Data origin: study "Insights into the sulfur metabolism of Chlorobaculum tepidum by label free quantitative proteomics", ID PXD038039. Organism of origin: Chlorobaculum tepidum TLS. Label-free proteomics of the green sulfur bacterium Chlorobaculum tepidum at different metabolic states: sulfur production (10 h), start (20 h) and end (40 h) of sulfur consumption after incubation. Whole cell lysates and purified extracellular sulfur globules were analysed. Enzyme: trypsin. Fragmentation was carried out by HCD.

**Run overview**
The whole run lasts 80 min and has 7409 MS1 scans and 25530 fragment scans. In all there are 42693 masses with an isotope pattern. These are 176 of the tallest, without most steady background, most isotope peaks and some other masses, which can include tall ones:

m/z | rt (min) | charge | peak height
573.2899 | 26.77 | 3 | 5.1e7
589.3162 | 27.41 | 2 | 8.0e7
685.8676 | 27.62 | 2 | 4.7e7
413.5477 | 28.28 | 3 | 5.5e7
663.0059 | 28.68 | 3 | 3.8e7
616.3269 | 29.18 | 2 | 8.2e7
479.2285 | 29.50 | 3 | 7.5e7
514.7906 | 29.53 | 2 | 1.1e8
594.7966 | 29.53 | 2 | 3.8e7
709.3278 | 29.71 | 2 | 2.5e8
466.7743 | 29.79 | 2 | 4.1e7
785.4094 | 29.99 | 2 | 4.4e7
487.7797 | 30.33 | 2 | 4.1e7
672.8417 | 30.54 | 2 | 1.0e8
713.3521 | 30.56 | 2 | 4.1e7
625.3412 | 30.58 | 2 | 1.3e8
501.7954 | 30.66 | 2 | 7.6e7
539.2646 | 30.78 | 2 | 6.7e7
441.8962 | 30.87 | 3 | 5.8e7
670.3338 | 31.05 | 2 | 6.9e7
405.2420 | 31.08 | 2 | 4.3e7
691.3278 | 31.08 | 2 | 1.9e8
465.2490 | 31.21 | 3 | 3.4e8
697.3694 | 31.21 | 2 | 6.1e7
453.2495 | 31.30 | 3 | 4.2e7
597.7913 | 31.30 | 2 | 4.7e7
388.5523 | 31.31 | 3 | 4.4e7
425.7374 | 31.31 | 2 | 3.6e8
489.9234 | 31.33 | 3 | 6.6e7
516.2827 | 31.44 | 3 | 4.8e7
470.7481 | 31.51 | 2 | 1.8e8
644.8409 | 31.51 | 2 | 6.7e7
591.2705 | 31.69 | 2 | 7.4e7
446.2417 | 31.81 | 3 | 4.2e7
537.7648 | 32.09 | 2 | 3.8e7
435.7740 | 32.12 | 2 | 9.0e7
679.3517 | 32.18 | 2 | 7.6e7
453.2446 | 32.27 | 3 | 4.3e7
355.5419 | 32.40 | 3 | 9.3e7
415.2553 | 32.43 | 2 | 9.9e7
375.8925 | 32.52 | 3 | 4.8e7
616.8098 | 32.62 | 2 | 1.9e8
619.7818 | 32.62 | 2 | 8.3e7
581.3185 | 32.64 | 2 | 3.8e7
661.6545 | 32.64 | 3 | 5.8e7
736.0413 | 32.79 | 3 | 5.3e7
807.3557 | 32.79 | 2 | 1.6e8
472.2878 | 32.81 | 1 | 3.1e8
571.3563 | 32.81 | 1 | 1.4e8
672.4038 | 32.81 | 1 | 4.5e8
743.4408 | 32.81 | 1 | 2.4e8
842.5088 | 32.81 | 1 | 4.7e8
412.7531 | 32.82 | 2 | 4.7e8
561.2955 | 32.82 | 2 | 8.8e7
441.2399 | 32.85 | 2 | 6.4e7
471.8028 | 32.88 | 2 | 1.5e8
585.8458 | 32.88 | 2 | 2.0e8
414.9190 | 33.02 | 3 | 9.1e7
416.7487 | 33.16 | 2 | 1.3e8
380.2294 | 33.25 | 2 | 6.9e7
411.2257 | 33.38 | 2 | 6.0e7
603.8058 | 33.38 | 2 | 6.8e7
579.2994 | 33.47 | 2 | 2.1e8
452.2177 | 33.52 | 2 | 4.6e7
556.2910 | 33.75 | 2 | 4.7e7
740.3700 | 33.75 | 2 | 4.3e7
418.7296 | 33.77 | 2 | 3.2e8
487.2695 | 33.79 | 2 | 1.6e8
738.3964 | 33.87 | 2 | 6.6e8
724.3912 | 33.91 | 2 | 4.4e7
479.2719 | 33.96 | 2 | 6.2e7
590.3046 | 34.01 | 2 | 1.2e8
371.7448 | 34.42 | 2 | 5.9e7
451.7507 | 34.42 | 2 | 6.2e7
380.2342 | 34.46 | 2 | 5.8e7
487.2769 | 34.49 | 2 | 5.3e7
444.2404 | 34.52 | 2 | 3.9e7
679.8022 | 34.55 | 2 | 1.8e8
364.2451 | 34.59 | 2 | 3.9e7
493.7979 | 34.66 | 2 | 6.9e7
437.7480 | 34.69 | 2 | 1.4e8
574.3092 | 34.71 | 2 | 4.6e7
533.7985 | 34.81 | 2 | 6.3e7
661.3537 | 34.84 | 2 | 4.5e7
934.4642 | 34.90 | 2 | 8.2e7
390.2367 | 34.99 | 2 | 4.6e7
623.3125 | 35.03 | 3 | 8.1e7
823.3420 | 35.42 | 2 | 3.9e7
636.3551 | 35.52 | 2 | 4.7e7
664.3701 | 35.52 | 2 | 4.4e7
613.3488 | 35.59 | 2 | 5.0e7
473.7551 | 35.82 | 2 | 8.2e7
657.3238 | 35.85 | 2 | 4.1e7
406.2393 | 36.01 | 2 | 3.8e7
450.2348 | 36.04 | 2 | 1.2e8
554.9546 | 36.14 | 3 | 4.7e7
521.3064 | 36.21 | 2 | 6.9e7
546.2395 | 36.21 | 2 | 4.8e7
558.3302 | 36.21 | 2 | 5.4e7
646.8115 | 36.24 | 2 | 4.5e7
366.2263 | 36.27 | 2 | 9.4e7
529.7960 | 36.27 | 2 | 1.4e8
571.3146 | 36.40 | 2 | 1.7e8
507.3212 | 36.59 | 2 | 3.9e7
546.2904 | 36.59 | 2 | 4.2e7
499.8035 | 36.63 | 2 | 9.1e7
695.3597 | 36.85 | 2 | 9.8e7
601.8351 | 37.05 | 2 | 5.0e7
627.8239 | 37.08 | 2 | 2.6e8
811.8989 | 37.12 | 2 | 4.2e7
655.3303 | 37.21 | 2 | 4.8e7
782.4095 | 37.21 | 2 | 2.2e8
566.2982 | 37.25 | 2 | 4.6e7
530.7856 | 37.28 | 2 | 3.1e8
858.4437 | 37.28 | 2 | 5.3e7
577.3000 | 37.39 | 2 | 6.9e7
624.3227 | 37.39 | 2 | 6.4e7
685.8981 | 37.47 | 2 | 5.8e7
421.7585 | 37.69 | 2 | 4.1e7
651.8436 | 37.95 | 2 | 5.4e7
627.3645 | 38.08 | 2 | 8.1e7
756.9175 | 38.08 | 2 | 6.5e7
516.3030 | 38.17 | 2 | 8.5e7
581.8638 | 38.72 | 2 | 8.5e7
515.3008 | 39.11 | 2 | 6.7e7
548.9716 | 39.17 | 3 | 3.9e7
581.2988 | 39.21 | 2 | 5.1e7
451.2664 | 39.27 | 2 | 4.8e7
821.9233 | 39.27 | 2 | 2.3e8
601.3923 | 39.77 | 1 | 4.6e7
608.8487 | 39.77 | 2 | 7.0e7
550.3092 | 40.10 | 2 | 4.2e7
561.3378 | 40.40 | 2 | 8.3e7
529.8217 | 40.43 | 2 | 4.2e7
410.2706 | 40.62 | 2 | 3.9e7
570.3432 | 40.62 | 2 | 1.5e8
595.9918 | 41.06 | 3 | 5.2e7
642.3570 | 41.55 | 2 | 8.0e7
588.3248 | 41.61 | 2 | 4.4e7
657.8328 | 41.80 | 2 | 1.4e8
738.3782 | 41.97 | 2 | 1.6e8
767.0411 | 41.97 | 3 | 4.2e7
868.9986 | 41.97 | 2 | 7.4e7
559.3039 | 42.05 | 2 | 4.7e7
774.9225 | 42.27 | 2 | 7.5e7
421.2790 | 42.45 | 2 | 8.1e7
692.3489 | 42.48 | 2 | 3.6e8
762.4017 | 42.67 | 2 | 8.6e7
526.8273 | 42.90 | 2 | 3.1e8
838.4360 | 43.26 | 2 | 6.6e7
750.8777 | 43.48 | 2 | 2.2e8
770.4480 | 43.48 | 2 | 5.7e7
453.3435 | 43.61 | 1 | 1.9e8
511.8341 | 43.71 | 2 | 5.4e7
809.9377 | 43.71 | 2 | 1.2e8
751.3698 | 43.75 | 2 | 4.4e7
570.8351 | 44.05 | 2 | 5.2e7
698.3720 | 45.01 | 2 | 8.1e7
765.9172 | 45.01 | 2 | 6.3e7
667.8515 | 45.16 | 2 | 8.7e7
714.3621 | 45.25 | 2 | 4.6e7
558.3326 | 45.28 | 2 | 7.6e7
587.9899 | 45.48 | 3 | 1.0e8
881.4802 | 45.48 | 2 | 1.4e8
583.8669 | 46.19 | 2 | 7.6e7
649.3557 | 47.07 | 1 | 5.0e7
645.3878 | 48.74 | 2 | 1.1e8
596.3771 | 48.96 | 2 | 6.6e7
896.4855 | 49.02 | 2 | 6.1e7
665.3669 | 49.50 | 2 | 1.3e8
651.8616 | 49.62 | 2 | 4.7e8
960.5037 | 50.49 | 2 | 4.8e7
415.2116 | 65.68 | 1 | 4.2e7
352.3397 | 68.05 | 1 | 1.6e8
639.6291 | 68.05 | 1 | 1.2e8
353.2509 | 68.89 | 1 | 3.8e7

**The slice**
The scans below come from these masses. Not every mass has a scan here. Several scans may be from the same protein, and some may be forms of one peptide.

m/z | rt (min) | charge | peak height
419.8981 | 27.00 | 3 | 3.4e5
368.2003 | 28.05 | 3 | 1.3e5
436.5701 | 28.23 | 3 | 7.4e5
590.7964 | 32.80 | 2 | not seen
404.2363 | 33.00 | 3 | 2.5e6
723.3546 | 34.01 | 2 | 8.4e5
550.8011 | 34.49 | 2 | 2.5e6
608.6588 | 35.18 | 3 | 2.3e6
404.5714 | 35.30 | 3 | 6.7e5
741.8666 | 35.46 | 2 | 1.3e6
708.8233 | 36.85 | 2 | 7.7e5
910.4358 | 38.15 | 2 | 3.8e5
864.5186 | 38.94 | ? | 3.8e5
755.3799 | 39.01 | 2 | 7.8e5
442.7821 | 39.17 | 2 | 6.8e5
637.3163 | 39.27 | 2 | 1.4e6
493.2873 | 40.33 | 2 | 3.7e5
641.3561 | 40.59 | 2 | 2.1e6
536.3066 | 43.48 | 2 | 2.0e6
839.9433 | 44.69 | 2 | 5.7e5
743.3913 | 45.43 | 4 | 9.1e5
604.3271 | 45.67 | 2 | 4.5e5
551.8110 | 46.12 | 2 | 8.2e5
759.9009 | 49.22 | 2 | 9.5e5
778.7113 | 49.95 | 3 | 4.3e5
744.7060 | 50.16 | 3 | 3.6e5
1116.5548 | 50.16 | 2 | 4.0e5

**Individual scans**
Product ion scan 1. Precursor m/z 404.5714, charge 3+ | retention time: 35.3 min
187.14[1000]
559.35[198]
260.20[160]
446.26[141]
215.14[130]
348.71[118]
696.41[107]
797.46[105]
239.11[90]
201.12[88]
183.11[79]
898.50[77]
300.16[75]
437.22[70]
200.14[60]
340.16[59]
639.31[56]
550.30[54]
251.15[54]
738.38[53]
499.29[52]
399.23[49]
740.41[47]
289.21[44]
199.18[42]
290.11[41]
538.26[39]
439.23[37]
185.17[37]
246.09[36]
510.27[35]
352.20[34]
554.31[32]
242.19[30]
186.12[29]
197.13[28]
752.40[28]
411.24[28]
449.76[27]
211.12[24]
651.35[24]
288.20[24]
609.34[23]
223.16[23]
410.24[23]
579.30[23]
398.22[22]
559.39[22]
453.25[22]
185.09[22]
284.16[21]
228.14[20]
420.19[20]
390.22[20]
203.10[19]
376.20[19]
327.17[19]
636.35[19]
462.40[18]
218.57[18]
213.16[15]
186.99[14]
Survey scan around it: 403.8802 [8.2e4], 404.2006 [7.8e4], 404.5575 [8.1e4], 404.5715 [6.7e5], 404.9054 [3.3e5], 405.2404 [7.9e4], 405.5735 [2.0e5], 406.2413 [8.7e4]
Suggested sequence: TIVTTHLGELK
How sure: near certain, 99%
Fragment matches: {"y2": 260.20, "y4": 446.26, "y5": 559.35, "y6": 696.41, "y6(2+)": 348.71, "y7": 797.46, "y7(2+)": 399.23, "y8": 898.50, "y8(2+)": 449.76, "y9(2+)": 499.29, "b2": 215.14, "y2-H2O": 242.19, "y7-H2O(2+)": 390.22, "b2-H2O": 197.13, "a2": 187.14, "int VT-H2O": 183.11, "int TT-H2O": 185.09, "int IV-CO": 185.17, "int VT": 201.12, "int TT": 203.10, "int TH-CO": 211.12, "int IV": 213.16, "int HL-CO": 223.16, "int TH": 239.11, "int HL": 251.15, "int LGE": 300.16, "int TTH": 340.16, "int THL": 352.20, "int HLGE": 437.22, "int VTTH": 439.23, "int TTHL": 453.25}

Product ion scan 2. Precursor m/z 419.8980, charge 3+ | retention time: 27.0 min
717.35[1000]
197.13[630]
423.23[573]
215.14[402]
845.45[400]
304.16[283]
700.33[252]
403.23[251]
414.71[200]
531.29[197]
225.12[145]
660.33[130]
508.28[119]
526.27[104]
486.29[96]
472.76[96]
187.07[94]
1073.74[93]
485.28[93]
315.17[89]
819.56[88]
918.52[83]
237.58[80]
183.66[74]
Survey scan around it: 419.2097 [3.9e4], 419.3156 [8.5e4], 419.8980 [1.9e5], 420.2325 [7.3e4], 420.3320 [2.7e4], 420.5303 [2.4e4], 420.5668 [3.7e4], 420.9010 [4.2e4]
Suggested sequence: ELAVKGEQVER
How sure: near certain, 99%
Fragment matches: {"y2": 304.16, "y3": 403.23, "y4": 531.29, "y5": 660.33, "y6": 717.35, "y7": 845.45, "y7(2+)": 423.23, "y8(2+)": 472.76, "y9(2+)": 508.28, "y6-NH3": 700.33, "y7-NH3(2+)": 414.71, "b2-H2O": 225.12, "a2": 215.14, "int GE": 187.07, "int KGE": 315.17}

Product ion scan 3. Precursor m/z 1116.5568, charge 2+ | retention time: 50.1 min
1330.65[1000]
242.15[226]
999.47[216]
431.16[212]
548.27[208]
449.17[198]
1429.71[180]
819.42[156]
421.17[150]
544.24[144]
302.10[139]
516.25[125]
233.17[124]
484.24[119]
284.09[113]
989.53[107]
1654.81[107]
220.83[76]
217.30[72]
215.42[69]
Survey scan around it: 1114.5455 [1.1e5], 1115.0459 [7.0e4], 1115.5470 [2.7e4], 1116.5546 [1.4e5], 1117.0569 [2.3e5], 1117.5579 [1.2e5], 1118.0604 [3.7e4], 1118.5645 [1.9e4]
Suggested sequence: EGDFIQLVPEDGLSALTDNAK
How sure: very likely, 90%
Fragment matches: {"y5": 548.27, "y8": 819.42, "y10": 989.53, "y13": 1330.65, "y14": 1429.71, "b3": 302.10, "b4": 449.17, "b3-H2O": 284.09, "b4-H2O": 431.16, "b5-H2O": 544.24, "a4": 421.17, "int IQ": 242.15}

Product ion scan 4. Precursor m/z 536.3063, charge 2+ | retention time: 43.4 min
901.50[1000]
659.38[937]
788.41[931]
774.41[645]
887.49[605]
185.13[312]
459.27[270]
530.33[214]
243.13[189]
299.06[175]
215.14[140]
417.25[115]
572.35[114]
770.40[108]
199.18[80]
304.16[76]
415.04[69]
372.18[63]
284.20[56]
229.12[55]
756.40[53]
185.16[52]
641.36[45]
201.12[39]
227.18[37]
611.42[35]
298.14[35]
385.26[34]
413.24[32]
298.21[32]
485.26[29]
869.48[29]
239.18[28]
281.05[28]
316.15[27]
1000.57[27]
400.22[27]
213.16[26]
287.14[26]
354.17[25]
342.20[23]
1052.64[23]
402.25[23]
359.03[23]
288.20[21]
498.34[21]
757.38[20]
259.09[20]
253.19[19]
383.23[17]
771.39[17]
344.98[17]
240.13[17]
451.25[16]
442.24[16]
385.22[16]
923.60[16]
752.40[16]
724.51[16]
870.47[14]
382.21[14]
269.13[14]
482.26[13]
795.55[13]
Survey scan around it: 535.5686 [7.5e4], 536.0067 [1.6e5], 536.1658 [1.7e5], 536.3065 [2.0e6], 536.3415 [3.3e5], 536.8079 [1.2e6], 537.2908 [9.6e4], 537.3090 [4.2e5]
Suggested sequence: AVIEELLER
How sure: near certain, 99%
Fragment matches: {"y2": 304.16, "y3": 417.25, "y4": 530.33, "y5": 659.38, "y6": 788.41, "y7": 901.50, "y7(2+)": 451.25, "y8": 1000.57, "b3": 284.20, "b4": 413.24, "y2-NH3": 287.14, "y3-NH3": 400.22, "y5-H2O": 641.36, "y6-H2O": 770.40, "y6-NH3": 771.39, "int VI-CO": 185.16, "int VI": 213.16, "int IE-CO": 215.14, "int IE": 243.13, "int EE": 259.09, "int VIE": 342.20, "int IEE-H2O": 354.17, "int IEE": 372.18, "int IEEL": 485.26}
Likely interfering peptide: LLAQKEQALIIPIR (3+, m/z 536.01): b2 227.18, y2 288.20, b3 298.21, y3 385.26, y4 498.34, y5 611.42, y6 724.51, y7 795.55, y8 923.60, y9 1052.64

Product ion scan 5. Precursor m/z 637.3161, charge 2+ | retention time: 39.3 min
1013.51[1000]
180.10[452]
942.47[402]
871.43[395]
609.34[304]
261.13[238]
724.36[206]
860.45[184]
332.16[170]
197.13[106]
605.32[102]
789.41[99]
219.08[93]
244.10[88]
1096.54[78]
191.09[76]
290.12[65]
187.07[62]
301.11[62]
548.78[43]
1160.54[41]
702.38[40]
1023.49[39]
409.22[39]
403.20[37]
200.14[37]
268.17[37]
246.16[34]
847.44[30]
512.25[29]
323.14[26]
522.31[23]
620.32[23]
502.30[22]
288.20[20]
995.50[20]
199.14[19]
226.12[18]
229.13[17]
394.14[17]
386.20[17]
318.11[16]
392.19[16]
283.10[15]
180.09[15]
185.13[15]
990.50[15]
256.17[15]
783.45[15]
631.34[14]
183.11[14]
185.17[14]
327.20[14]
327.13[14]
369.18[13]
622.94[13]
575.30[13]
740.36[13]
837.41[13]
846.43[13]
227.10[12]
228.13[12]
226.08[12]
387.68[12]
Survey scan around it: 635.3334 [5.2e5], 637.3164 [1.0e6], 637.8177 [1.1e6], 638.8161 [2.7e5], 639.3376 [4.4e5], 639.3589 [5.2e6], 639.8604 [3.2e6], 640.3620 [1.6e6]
Suggested sequence: IM[Oxidation]AAFDSLYAR
How sure: near certain, 99%
Fragment matches: {"y2": 246.16, "y3": 409.22, "y4": 522.31, "y5": 609.34, "y6": 724.36, "y7": 871.43, "y8": 942.47, "y9": 1013.51, "y10": 1160.54, "b2": 261.13, "b3": 332.16, "b4": 403.20, "y2-NH3": 229.13, "y3-NH3": 392.19, "y9-H2O": 995.50, "y10-CH4SO": 1096.54, "b2-CH4SO": 197.13, "b3-CH4SO": 268.17, "precursor-CH4SO(2+)": 605.32, "int M[Oxidation]A-CO": 191.09, "int M[Oxidation]A": 219.08, "int M[Oxidation]AA": 290.12}

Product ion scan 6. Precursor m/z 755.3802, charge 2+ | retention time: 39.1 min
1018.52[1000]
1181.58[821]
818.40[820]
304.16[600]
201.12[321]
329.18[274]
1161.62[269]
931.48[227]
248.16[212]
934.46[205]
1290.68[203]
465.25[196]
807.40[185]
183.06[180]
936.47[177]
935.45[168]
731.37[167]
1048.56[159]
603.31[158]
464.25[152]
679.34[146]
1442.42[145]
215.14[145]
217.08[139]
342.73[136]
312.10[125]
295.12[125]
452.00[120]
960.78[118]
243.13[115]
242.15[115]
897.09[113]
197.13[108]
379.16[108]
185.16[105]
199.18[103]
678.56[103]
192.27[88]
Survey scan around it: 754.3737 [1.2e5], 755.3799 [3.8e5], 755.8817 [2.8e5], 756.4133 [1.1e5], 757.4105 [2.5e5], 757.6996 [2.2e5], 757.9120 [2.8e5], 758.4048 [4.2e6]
Suggested sequence: SIQYSISQAIDER
How sure: near certain, 99%
Fragment matches: {"y2": 304.16, "y5": 603.31, "y6": 731.37, "y7": 818.40, "y8": 931.48, "y9": 1018.52, "y10": 1181.58, "b2": 201.12, "b3": 329.18, "int IQ": 242.15}

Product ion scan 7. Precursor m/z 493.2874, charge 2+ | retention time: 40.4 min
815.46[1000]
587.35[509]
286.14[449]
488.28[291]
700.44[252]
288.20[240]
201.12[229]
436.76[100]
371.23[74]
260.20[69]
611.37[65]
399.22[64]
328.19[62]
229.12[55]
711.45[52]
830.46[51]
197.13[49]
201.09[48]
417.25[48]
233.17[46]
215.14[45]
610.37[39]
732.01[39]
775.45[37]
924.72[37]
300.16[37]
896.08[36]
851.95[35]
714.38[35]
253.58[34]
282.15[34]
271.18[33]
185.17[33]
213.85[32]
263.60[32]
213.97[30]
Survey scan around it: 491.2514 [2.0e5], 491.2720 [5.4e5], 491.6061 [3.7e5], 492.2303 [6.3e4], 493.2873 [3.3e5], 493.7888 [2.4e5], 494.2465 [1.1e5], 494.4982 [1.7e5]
Suggested sequence: AVDIVAELR
How sure: near certain, 99%
Fragment matches: {"y2": 288.20, "y3": 417.25, "y4": 488.28, "y5": 587.35, "y6": 700.44, "y7": 815.46, "b3": 286.14, "b4": 399.22, "y2-NH3": 271.18, "a4": 371.23, "int AE": 201.09, "int DI-CO": 201.12, "int DI": 229.12, "int VAE-H2O": 282.15, "int VAE": 300.16, "int VDI": 328.19}

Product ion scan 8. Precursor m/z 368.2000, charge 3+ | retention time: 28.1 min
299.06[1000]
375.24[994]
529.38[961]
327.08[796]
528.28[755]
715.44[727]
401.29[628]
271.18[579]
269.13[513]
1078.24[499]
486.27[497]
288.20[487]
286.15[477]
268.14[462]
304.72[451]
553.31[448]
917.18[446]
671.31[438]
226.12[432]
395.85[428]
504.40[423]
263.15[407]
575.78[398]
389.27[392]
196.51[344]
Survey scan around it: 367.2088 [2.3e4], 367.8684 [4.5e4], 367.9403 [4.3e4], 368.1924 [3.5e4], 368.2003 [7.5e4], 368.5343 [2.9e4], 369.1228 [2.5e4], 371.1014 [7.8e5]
Suggested sequence: ERLEAESIR
How sure: very likely, 85%
Fragment matches: {"y2": 288.20, "y3": 375.24, "b2": 286.15, "b4": 528.28, "y2-NH3": 271.18, "y4-H2O": 486.27, "b2-H2O": 268.14, "b2-NH3": 269.13}

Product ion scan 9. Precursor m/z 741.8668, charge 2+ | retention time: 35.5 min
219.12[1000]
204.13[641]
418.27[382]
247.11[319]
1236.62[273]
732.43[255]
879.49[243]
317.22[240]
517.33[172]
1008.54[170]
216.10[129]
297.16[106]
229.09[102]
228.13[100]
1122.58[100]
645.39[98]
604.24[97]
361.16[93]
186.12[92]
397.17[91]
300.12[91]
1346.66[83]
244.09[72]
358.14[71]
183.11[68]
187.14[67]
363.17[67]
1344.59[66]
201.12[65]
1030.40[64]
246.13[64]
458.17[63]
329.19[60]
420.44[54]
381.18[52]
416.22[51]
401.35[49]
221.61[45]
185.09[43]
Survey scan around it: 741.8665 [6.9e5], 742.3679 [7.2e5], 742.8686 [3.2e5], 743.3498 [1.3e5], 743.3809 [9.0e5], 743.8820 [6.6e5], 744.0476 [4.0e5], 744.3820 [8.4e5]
Suggested sequence: M[Oxidation]VNNEFSQVTIGK
How sure: near certain, 99%
Fragment matches: {"y2": 204.13, "y3": 317.22, "y4": 418.27, "y5": 517.33, "y6": 645.39, "y7": 732.43, "y8": 879.49, "y9": 1008.54, "y10": 1122.58, "y11": 1236.62, "b2": 247.11, "b3": 361.16, "b5": 604.24, "y2-H2O": 186.12, "b2-CH4SO": 183.11, "b3-CH4SO": 297.16, "b4-NH3": 458.17, "a2": 219.12, "int VT": 201.12, "int SQ": 216.10, "int QV": 228.13, "int NN": 229.09, "int NE": 244.09, "int NNE": 358.14, "int FSQ": 363.17, "int SQVT": 416.22}

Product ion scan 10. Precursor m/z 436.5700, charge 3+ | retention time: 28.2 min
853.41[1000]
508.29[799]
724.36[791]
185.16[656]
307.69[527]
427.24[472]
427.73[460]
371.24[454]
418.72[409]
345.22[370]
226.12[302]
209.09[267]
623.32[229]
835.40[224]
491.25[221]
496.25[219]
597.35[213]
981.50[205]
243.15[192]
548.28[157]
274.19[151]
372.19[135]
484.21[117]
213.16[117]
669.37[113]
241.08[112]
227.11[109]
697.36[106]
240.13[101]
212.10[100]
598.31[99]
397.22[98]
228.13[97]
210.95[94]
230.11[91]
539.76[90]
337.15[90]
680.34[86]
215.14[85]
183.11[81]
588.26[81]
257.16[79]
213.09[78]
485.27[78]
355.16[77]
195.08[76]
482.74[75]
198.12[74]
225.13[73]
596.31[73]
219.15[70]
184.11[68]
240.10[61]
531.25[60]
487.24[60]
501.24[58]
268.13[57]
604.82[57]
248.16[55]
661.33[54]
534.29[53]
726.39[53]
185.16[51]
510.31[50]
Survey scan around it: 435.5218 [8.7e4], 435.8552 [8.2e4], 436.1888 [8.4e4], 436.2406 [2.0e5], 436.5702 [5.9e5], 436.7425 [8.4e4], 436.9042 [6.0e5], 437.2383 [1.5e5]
Suggested sequence: VLNKETDYAVR
How sure: near certain, 99%
Fragment matches: {"y2": 274.19, "y3": 345.22, "y4": 508.29, "y5": 623.32, "y6": 724.36, "y7": 853.41, "y8": 981.50, "y8(2+)": 491.25, "y9(2+)": 548.28, "y10(2+)": 604.82, "b2": 213.16, "y2-NH3": 257.16, "y7-H2O": 835.40, "y8-NH3(2+)": 482.74, "y9-NH3(2+)": 539.76, "y10-NH3(2+)": 596.31, "b4-H2O(2+)": 219.15, "a2": 185.16, "int LN": 228.13, "int NK": 243.15, "int NKE": 372.19, "int LNKE": 485.27}

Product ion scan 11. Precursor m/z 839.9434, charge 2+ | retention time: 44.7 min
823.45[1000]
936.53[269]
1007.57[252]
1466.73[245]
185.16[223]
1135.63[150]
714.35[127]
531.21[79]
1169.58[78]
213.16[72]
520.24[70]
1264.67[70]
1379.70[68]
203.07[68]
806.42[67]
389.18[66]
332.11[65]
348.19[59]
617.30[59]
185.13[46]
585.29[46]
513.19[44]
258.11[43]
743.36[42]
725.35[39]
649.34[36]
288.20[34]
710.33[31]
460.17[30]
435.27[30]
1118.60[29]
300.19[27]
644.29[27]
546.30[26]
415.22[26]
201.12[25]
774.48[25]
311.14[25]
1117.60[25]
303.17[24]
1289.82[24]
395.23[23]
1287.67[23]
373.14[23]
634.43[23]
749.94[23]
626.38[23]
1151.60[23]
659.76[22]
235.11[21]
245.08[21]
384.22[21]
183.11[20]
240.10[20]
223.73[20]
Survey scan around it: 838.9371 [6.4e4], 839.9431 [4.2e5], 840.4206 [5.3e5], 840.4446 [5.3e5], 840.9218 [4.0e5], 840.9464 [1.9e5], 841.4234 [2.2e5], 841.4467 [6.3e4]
Suggested sequence: VISDEQAIPYQFLR
How sure: near certain, 99%
Fragment matches: {"y2": 288.20, "y3": 435.27, "y6": 823.45, "y7": 936.53, "y8": 1007.57, "y9": 1135.63, "y10": 1264.67, "y11": 1379.70, "y12": 1466.73, "b2": 213.16, "b3": 300.19, "b4": 415.22, "b7": 743.36, "y4-NH3": 546.30, "y6-NH3": 806.42, "y9-NH3": 1118.60, "b7-H2O": 725.35, "a2": 185.16, "int IS-H2O": 183.11, "int AI": 185.13, "int IS": 201.12, "int SD": 203.07, "int EQ-H2O": 240.10, "int DE": 245.08, "int EQ": 258.11, "int SDE": 332.11, "int DEQ": 373.14, "int PYQ": 389.18, "int SDEQ": 460.17, "int PYQFL": 649.34}

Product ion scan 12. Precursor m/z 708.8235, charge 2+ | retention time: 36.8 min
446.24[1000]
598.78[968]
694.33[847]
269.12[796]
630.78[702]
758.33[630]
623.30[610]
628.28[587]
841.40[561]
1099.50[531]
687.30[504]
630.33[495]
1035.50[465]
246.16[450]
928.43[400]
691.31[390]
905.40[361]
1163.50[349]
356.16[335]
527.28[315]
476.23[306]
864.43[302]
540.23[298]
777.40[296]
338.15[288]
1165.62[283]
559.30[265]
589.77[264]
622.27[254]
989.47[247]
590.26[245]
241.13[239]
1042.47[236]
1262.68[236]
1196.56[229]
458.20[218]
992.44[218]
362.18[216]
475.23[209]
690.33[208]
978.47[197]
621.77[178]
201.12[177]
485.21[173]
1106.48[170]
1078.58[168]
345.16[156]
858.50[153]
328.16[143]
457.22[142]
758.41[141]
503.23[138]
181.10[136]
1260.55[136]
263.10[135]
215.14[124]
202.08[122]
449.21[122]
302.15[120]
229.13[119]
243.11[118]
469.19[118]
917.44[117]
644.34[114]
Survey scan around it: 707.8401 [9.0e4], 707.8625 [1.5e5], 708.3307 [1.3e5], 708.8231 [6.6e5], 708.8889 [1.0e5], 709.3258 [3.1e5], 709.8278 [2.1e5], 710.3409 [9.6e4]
Suggested sequence: GVPGNSFAFAM[Oxidation]M[Oxidation]R
How sure: near certain, 99%
Fragment matches: {"y3": 469.19, "y4": 540.23, "y5": 687.30, "y6": 758.33, "y7": 905.40, "y8": 992.44, "y9": 1106.48, "y10": 1163.50, "y11": 1260.55, "y11(2+)": 630.78, "y4-CH4SO": 476.23, "y5-CH4SO": 623.30, "y6-CH4SO": 694.33, "y7-CH4SO": 841.40, "y8-CH4SO": 928.43, "y9-CH4SO": 1042.47, "y10-CH4SO": 1099.50, "y11-CH4SO": 1196.56, "y11-CH4SO(2+)": 598.78, "y11-H2O(2+)": 621.77, "y11-NH3(2+)": 622.27}

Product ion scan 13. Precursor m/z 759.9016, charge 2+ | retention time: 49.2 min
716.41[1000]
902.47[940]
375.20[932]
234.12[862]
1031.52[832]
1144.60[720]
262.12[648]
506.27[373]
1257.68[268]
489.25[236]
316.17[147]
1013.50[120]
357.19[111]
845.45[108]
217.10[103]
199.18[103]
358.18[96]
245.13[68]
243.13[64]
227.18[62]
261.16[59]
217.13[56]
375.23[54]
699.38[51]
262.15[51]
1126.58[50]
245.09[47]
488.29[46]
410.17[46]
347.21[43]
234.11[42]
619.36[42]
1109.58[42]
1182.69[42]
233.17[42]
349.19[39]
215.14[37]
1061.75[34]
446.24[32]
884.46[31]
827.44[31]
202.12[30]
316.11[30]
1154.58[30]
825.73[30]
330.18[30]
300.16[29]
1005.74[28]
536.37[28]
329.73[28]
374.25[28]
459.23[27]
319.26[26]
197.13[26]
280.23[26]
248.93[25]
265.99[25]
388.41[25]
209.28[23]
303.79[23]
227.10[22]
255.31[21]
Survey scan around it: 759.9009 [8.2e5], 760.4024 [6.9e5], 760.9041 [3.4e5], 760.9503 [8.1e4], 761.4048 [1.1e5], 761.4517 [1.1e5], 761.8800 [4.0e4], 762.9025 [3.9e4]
Suggested sequence: NFLLEGEPLPFSR
How sure: near certain, 99%
Fragment matches: {"y2": 262.15, "y4": 506.27, "y5": 619.36, "y6": 716.41, "y7": 845.45, "y8": 902.47, "y9": 1031.52, "y10": 1144.60, "y11": 1257.68, "b2": 262.12, "b3": 375.20, "b4": 488.29, "y2-NH3": 245.13, "y4-NH3": 489.25, "y6-NH3": 699.38, "y7-H2O": 827.44, "y8-H2O": 884.46, "y9-H2O": 1013.50, "y10-H2O": 1126.58, "b2-NH3": 245.09, "b3-H2O": 357.19, "b3-NH3": 358.18, "a2": 234.12, "a3": 347.21, "int LL-CO": 199.18, "int LE-CO": 215.14, "int EP": 227.10, "int LL": 227.18, "int FL-CO": 233.17, "int LE": 243.13, "int FL": 261.16, "int LEG": 300.16, "int EGE": 316.11, "int FLL": 374.25}

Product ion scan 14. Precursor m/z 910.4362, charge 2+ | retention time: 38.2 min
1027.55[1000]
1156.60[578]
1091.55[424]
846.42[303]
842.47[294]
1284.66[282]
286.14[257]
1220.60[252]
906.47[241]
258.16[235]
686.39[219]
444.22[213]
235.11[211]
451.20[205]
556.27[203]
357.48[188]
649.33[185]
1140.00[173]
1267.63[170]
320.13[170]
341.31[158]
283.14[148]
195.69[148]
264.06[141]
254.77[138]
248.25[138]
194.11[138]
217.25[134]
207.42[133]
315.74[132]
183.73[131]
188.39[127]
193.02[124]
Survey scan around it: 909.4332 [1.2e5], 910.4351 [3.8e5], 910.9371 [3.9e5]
Suggested sequence: LGDWQEGGAGVTVVEM[Oxidation]R
How sure: very likely, 90%
Fragment matches: {"y3": 451.20, "y5": 649.33, "y8": 906.47, "y11": 1091.55, "y12": 1220.60, "b3": 286.14, "y2-CH4SO": 258.16, "y6-CH4SO": 686.39, "y8-CH4SO": 842.47, "y11-CH4SO": 1027.55, "y12-CH4SO": 1156.60, "y13-CH4SO": 1284.66}

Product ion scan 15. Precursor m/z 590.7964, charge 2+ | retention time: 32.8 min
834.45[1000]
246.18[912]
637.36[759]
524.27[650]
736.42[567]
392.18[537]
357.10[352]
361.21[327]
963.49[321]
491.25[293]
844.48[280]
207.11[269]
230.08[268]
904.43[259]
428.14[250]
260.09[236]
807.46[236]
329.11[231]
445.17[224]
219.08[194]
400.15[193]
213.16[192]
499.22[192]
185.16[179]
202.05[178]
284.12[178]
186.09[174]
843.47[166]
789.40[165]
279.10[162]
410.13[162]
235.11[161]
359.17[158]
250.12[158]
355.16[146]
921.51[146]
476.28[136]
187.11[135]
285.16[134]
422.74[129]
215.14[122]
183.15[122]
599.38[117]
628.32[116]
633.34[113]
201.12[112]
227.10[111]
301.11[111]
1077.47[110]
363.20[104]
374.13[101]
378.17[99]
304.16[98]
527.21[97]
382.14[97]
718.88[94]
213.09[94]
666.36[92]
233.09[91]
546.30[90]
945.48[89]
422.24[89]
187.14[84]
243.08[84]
Suggested sequence: SGDNAVIYDVK
How sure: near certain, 99%
Fragment matches: {"y2": 246.18, "y3": 361.21, "y4": 524.27, "y5": 637.36, "y6": 736.42, "y7": 807.46, "y8": 921.51, "b3": 260.09, "b4": 374.13, "b5": 445.17, "b4-NH3": 357.10, "b5-NH3": 428.14, "b6-NH3": 527.21, "int NAV": 285.16, "int DNA": 301.11, "int YDV": 378.17, "int IYD": 392.18, "int VIYD": 491.25}

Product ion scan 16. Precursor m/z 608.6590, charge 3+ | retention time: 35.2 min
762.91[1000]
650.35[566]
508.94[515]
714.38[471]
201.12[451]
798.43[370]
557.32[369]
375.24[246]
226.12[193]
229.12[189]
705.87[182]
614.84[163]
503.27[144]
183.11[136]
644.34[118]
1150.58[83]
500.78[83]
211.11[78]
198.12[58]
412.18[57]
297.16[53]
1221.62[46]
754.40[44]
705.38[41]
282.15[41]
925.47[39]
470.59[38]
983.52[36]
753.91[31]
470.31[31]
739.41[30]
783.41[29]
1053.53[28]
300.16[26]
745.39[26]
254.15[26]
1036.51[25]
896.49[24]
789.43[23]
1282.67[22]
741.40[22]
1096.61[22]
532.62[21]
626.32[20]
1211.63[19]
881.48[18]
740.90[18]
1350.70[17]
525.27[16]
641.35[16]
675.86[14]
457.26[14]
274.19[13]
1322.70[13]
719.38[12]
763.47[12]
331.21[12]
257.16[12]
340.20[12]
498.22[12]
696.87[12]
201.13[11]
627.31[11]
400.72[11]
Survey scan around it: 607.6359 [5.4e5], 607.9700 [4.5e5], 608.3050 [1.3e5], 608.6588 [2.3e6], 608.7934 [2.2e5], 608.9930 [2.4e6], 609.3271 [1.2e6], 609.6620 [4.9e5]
Suggested sequence: EVAPQADLSIRPGDTVR
How sure: near certain, 99%
Fragment matches: {"y2": 274.19, "y3": 375.24, "y6": 644.34, "y7(2+)": 400.72, "y8(2+)": 457.26, "y9(2+)": 500.78, "y10(2+)": 557.32, "y11(2+)": 614.84, "y12(2+)": 650.35, "y13(2+)": 714.38, "y14(2+)": 762.91, "y14(3+)": 508.94, "y15(2+)": 798.43, "y15(3+)": 532.62, "b2": 229.12, "b3": 300.16, "b5": 525.27, "y2-NH3": 257.16, "y6-H2O": 626.32, "y6-NH3": 627.31, "y7-NH3": 783.41, "y8-NH3": 896.49, "y9-NH3": 983.52, "y10-NH3": 1096.61, "y11-NH3": 1211.63, "y12-NH3": 1282.67, "y12-H2O(2+)": 641.35, "y13-H2O(2+)": 705.38, "y13-NH3(2+)": 705.87, "y14-H2O(2+)": 753.91, "y14-NH3(2+)": 754.40, "y15-H2O(2+)": 789.43, "b2-H2O": 211.11, "b3-H2O": 282.15, "a2": 201.12, "int PQ-CO": 198.12, "int PQ": 226.12, "int APQ": 297.16, "int PQAD": 412.18, "int LSIR": 470.31}

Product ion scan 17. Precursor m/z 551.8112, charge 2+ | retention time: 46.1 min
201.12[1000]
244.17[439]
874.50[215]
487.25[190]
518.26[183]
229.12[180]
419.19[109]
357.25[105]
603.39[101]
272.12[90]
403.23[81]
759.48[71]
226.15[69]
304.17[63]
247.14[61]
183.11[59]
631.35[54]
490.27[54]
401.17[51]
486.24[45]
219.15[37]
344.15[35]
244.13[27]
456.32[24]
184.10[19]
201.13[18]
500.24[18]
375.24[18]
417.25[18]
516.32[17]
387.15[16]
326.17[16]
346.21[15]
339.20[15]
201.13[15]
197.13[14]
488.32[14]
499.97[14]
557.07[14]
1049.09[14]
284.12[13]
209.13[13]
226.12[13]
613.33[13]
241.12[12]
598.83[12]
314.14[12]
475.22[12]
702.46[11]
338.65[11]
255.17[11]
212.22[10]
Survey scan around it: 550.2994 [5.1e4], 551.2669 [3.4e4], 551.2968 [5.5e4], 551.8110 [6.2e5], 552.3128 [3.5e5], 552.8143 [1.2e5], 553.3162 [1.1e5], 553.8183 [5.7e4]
Suggested sequence: DLDGVFVIPK
How sure: near certain, 99%
Fragment matches: {"y2": 244.17, "y3": 357.25, "y4": 456.32, "y5": 603.39, "y6": 702.46, "y7": 759.48, "y8": 874.50, "b2": 229.12, "b3": 344.15, "b4": 401.17, "y2-H2O": 226.15, "a2": 201.12, "int VF-CO": 219.15, "int VF": 247.14, "int DGV": 272.12, "int GVF": 304.17, "int VFV": 346.21, "int GVFV": 403.23, "int DGVF": 419.19}

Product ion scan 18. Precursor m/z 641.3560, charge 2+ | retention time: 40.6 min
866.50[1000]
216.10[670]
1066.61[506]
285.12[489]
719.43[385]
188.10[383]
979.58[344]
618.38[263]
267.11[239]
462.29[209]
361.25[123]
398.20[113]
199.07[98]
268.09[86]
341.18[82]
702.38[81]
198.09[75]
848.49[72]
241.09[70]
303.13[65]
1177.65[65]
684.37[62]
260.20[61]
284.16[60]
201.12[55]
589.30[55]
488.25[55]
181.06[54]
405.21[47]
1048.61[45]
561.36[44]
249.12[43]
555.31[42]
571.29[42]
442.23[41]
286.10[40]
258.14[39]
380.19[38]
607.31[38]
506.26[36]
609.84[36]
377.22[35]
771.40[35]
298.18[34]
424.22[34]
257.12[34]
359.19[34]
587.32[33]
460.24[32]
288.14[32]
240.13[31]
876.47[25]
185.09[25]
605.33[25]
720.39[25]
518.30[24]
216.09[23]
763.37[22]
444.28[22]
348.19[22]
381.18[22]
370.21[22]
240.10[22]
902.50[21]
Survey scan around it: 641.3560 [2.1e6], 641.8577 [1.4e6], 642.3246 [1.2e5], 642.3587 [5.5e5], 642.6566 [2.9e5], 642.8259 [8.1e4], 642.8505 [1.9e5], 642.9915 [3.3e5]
Suggested sequence: NTSIFTGVTTIK
How sure: near certain, 99%
Fragment matches: {"y2": 260.20, "y3": 361.25, "y4": 462.29, "y5": 561.36, "y6": 618.38, "y7": 719.43, "y8": 866.50, "y9": 979.58, "y10": 1066.61, "b2": 216.10, "b3": 303.13, "y4-H2O": 444.28, "y8-H2O": 848.49, "y10-H2O": 1048.61, "b2-H2O": 198.09, "b2-NH3": 199.07, "b3-H2O": 285.12, "b3-NH3": 286.10, "b4-H2O": 398.20, "a2": 188.10, "int SI": 201.12, "int TGV-H2O": 240.13, "int FT": 249.12, "int TGV": 258.14, "int SIF": 348.19, "int TGVT": 359.19, "int FTGV": 405.21}

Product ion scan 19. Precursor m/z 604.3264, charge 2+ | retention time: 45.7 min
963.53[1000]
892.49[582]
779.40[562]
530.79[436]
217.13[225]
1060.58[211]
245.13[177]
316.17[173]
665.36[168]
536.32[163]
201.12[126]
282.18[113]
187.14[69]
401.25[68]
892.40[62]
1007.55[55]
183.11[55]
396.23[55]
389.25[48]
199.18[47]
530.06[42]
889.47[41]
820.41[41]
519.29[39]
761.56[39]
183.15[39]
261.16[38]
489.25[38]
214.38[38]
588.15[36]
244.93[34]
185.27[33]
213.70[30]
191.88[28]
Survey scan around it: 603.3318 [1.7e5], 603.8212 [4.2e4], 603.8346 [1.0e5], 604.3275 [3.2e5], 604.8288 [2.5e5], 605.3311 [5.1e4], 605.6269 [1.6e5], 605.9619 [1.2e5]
Suggested sequence: FPALNEFTIR
How sure: near certain, 99%
Fragment matches: {"y3": 389.25, "y4": 536.32, "y5": 665.36, "y6": 779.40, "y7": 892.49, "y8": 963.53, "y9": 1060.58, "y9(2+)": 530.79, "b2": 245.13, "b3": 316.17, "y4-NH3": 519.29, "a2": 217.13, "int PAL": 282.18, "int PALN": 396.23}

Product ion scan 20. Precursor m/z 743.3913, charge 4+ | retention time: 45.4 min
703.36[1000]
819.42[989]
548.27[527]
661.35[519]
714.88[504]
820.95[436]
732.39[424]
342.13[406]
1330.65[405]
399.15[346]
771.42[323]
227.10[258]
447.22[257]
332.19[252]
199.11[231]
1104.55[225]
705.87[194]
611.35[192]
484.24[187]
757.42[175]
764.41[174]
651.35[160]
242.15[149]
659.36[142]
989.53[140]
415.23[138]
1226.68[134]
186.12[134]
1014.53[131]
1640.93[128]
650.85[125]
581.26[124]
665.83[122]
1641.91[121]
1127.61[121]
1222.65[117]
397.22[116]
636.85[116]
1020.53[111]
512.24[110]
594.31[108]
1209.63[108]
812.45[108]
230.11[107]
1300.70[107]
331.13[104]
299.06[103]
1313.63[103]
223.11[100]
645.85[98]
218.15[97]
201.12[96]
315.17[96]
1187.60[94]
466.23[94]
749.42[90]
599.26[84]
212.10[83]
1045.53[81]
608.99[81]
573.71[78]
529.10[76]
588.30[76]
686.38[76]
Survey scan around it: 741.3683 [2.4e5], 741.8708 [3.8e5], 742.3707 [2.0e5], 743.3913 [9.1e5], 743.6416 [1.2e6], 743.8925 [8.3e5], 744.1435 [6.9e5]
Against scan 3, this peptide measures about 738.44 Da heavier. The peaks in common include that scan's y5, y8, y10 and y13. Shifted by that mass: scan 3's b4 to 1187.60 (b12 here).
Suggested sequence: AGTGKPVKEGDFIQLVPEDGLSALTDNAK
How sure: near certain, 99%
Fragment matches: {"y2": 218.15, "y3": 332.19, "y4": 447.22, "y5": 548.27, "y6": 661.35, "y7": 732.39, "y8": 819.42, "y10": 989.53, "y11": 1104.55, "y13": 1330.65, "y13(2+)": 665.83, "b3": 230.11, "b5": 415.23, "b7": 611.35, "b12": 1187.60, "b12(2+)": 594.31, "b13": 1300.70, "b13(2+)": 650.85, "b14(2+)": 714.88, "b15(2+)": 771.42, "b16(2+)": 820.95, "y2-NH3": 201.12, "y3-NH3": 315.17, "y13-NH3": 1313.63, "y19-H2O(2+)": 1014.53, "b3-H2O": 212.10, "b5-H2O": 397.22, "b14-H2O(2+)": 705.87, "b16-NH3(2+)": 812.45, "int GK": 186.12, "int PE-CO": 199.11, "int PE": 227.10, "int IQ": 242.15, "int TDN": 331.13, "int PED": 342.13, "int PEDG": 399.15, "int PEDGL": 512.24, "b13(2+) isotope": 651.35}

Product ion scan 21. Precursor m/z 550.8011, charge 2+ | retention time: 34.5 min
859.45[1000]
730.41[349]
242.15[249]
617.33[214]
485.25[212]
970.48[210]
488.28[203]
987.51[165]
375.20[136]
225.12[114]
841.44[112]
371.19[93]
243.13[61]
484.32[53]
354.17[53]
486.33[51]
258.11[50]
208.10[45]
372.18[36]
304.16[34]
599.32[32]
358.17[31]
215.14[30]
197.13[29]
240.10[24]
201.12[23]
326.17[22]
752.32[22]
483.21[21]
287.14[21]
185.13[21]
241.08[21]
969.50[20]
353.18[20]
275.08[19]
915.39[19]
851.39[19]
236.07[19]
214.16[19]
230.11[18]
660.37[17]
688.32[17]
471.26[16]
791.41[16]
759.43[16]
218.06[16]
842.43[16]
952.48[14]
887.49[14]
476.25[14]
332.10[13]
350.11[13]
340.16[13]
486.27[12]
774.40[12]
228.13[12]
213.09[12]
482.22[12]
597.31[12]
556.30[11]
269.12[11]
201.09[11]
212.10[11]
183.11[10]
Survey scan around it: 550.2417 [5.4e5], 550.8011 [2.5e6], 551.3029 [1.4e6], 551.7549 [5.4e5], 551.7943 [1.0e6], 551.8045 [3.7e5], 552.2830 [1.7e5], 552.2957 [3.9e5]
Suggested sequence: IQELEIAER
How sure: near certain, 99%
Fragment matches: {"y2": 304.16, "y3": 375.20, "y4": 488.28, "y5": 617.33, "y6": 730.41, "y7": 859.45, "y8": 987.51, "b2": 242.15, "b3": 371.19, "y2-NH3": 287.14, "y3-NH3": 358.17, "y4-NH3": 471.26, "y5-H2O": 599.32, "y7-H2O": 841.44, "y7-NH3": 842.43, "y8-H2O": 969.50, "y8-NH3": 970.48, "y8-H2O(2+)": 485.25, "b2-NH3": 225.12, "b3-H2O": 353.18, "b3-NH3": 354.17, "a2": 214.16, "int IA": 185.13, "int AE": 201.09, "int EL-CO": 215.14, "int QE-CO": 230.11, "int QE-H2O": 240.10, "int EL": 243.13, "int QE": 258.11, "int ELE": 372.18}

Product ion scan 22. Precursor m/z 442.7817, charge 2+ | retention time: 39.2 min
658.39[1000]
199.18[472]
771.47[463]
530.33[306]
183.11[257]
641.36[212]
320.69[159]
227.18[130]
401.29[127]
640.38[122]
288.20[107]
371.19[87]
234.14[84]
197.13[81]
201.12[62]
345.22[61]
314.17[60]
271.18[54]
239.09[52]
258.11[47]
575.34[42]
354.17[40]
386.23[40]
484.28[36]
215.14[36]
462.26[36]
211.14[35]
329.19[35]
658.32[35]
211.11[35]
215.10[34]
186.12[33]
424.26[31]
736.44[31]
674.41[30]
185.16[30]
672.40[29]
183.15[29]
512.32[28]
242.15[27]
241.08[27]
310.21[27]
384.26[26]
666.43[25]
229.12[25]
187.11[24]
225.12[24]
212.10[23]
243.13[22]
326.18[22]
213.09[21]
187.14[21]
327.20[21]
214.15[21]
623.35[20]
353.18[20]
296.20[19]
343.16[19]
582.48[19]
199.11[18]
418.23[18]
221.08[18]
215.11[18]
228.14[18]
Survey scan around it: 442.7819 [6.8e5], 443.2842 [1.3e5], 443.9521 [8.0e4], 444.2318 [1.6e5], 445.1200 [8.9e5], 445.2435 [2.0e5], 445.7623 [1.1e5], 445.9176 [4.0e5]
Suggested sequence: ILQELIR
How sure: near certain, 99%
Fragment matches: {"y2": 288.20, "y3": 401.29, "y4": 530.33, "y5": 658.39, "y6": 771.47, "b2": 227.18, "b4": 484.28, "y2-NH3": 271.18, "y3-NH3": 384.26, "y4-H2O": 512.32, "y5-H2O": 640.38, "y5-NH3": 641.36, "y5-H2O(2+)": 320.69, "a2": 199.18, "int LQ-CO": 214.15, "int EL-CO": 215.14, "int EL-H2O": 225.12, "int LQ": 242.15, "int EL": 243.13, "int QE": 258.11, "int LQE-H2O": 353.18, "int LQE": 371.19}
Likely interfering peptide: LPVLLDSK (2+, m/z 442.78): b2 211.14, y2 234.14, b3 310.21, y4 462.26, y5 575.34, y6 674.41

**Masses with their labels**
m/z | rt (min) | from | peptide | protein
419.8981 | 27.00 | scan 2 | ELAVKGEQVER | mutS2
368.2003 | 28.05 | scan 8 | ERLEAESIR | mutS2
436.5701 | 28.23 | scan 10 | VLNKETDYAVR | Rrf2 family protein (Q8KBT1)
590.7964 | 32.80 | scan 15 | SGDNAVIYDVK | UDP-glucose/GDP-mannose dehydrogenase family protein (Q8KFU4)
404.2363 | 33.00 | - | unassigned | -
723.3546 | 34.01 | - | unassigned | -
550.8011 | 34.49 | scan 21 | IQELEIAER | mutS2
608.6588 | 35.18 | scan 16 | EVAPQADLSIRPGDTVR | mutS2
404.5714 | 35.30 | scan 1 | TIVTTHLGELK | mutS2
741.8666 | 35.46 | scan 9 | M[Oxidation]VNNEFSQVTIGK | Rrf2 family protein (Q8KBT1)
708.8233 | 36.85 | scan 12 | GVPGNSFAFAM[Oxidation]M[Oxidation]R | mutS2
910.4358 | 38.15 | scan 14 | LGDWQEGGAGVTVVEM[Oxidation]R | mutS2
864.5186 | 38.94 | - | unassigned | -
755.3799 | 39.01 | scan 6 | SIQYSISQAIDER | mutS2
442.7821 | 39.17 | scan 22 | ILQELIR | Rrf2 family protein (Q8KBT1)
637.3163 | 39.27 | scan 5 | IM[Oxidation]AAFDSLYAR | mutS2
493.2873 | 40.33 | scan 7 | AVDIVAELR | UDP-glucose/GDP-mannose dehydrogenase family protein (Q8KFU4)
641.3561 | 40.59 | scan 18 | NTSIFTGVTTIK | vpsC
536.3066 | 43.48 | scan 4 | AVIEELLER | mutS2
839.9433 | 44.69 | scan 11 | VISDEQAIPYQFLR | Rrf2 family protein (Q8KBT1)
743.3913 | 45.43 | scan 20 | AGTGKPVKEGDFIQLVPEDGLSALTDNAK | vpsC
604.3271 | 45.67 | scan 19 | FPALNEFTIR | mutS2
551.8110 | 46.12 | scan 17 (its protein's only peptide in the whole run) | DLDGVFVIPK | NADH oxidase, putative (Q8KAS7) (rests on one peptide)
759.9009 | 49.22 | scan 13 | NFLLEGEPLPFSR | mutS2
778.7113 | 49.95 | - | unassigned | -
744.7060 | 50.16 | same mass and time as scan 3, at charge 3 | EGDFIQLVPEDGLSALTDNAK | vpsC
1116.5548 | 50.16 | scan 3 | EGDFIQLVPEDGLSALTDNAK | vpsC

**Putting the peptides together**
- Scans 1, 2, 4, 5, 6, 8, 12, 13, 14, 16, 19 and 21: 12 peptides of Endonuclease MutS2 (mutS2, Q8KFJ2). These scans cover residues 59-71, 118-127, 133-145, 239-247, 274-284, 440-448, 452-462, 492-504, 551-559, 625-652 and 782-798 of its 798 residues.
- Scans 3, 18 and 20: 3 peptides of VpsC protein (vpsC, Q8KFK1). These scans cover residues 35-46 and 122-150 of its 292 residues.
- Scans 7 and 15: 2 peptides of UDP-glucose/GDP-mannose dehydrogenase family protein (CT0227, Q8KFU4). These scans cover residues 345-353 and 410-420 of its 432 residues.
- Scans 9, 10, 11 and 22: 4 peptides of Rrf2 family protein (CT1702, Q8KBT1). These scans cover residues 3-13, 30-43, 45-51 and 117-129 of its 152 residues.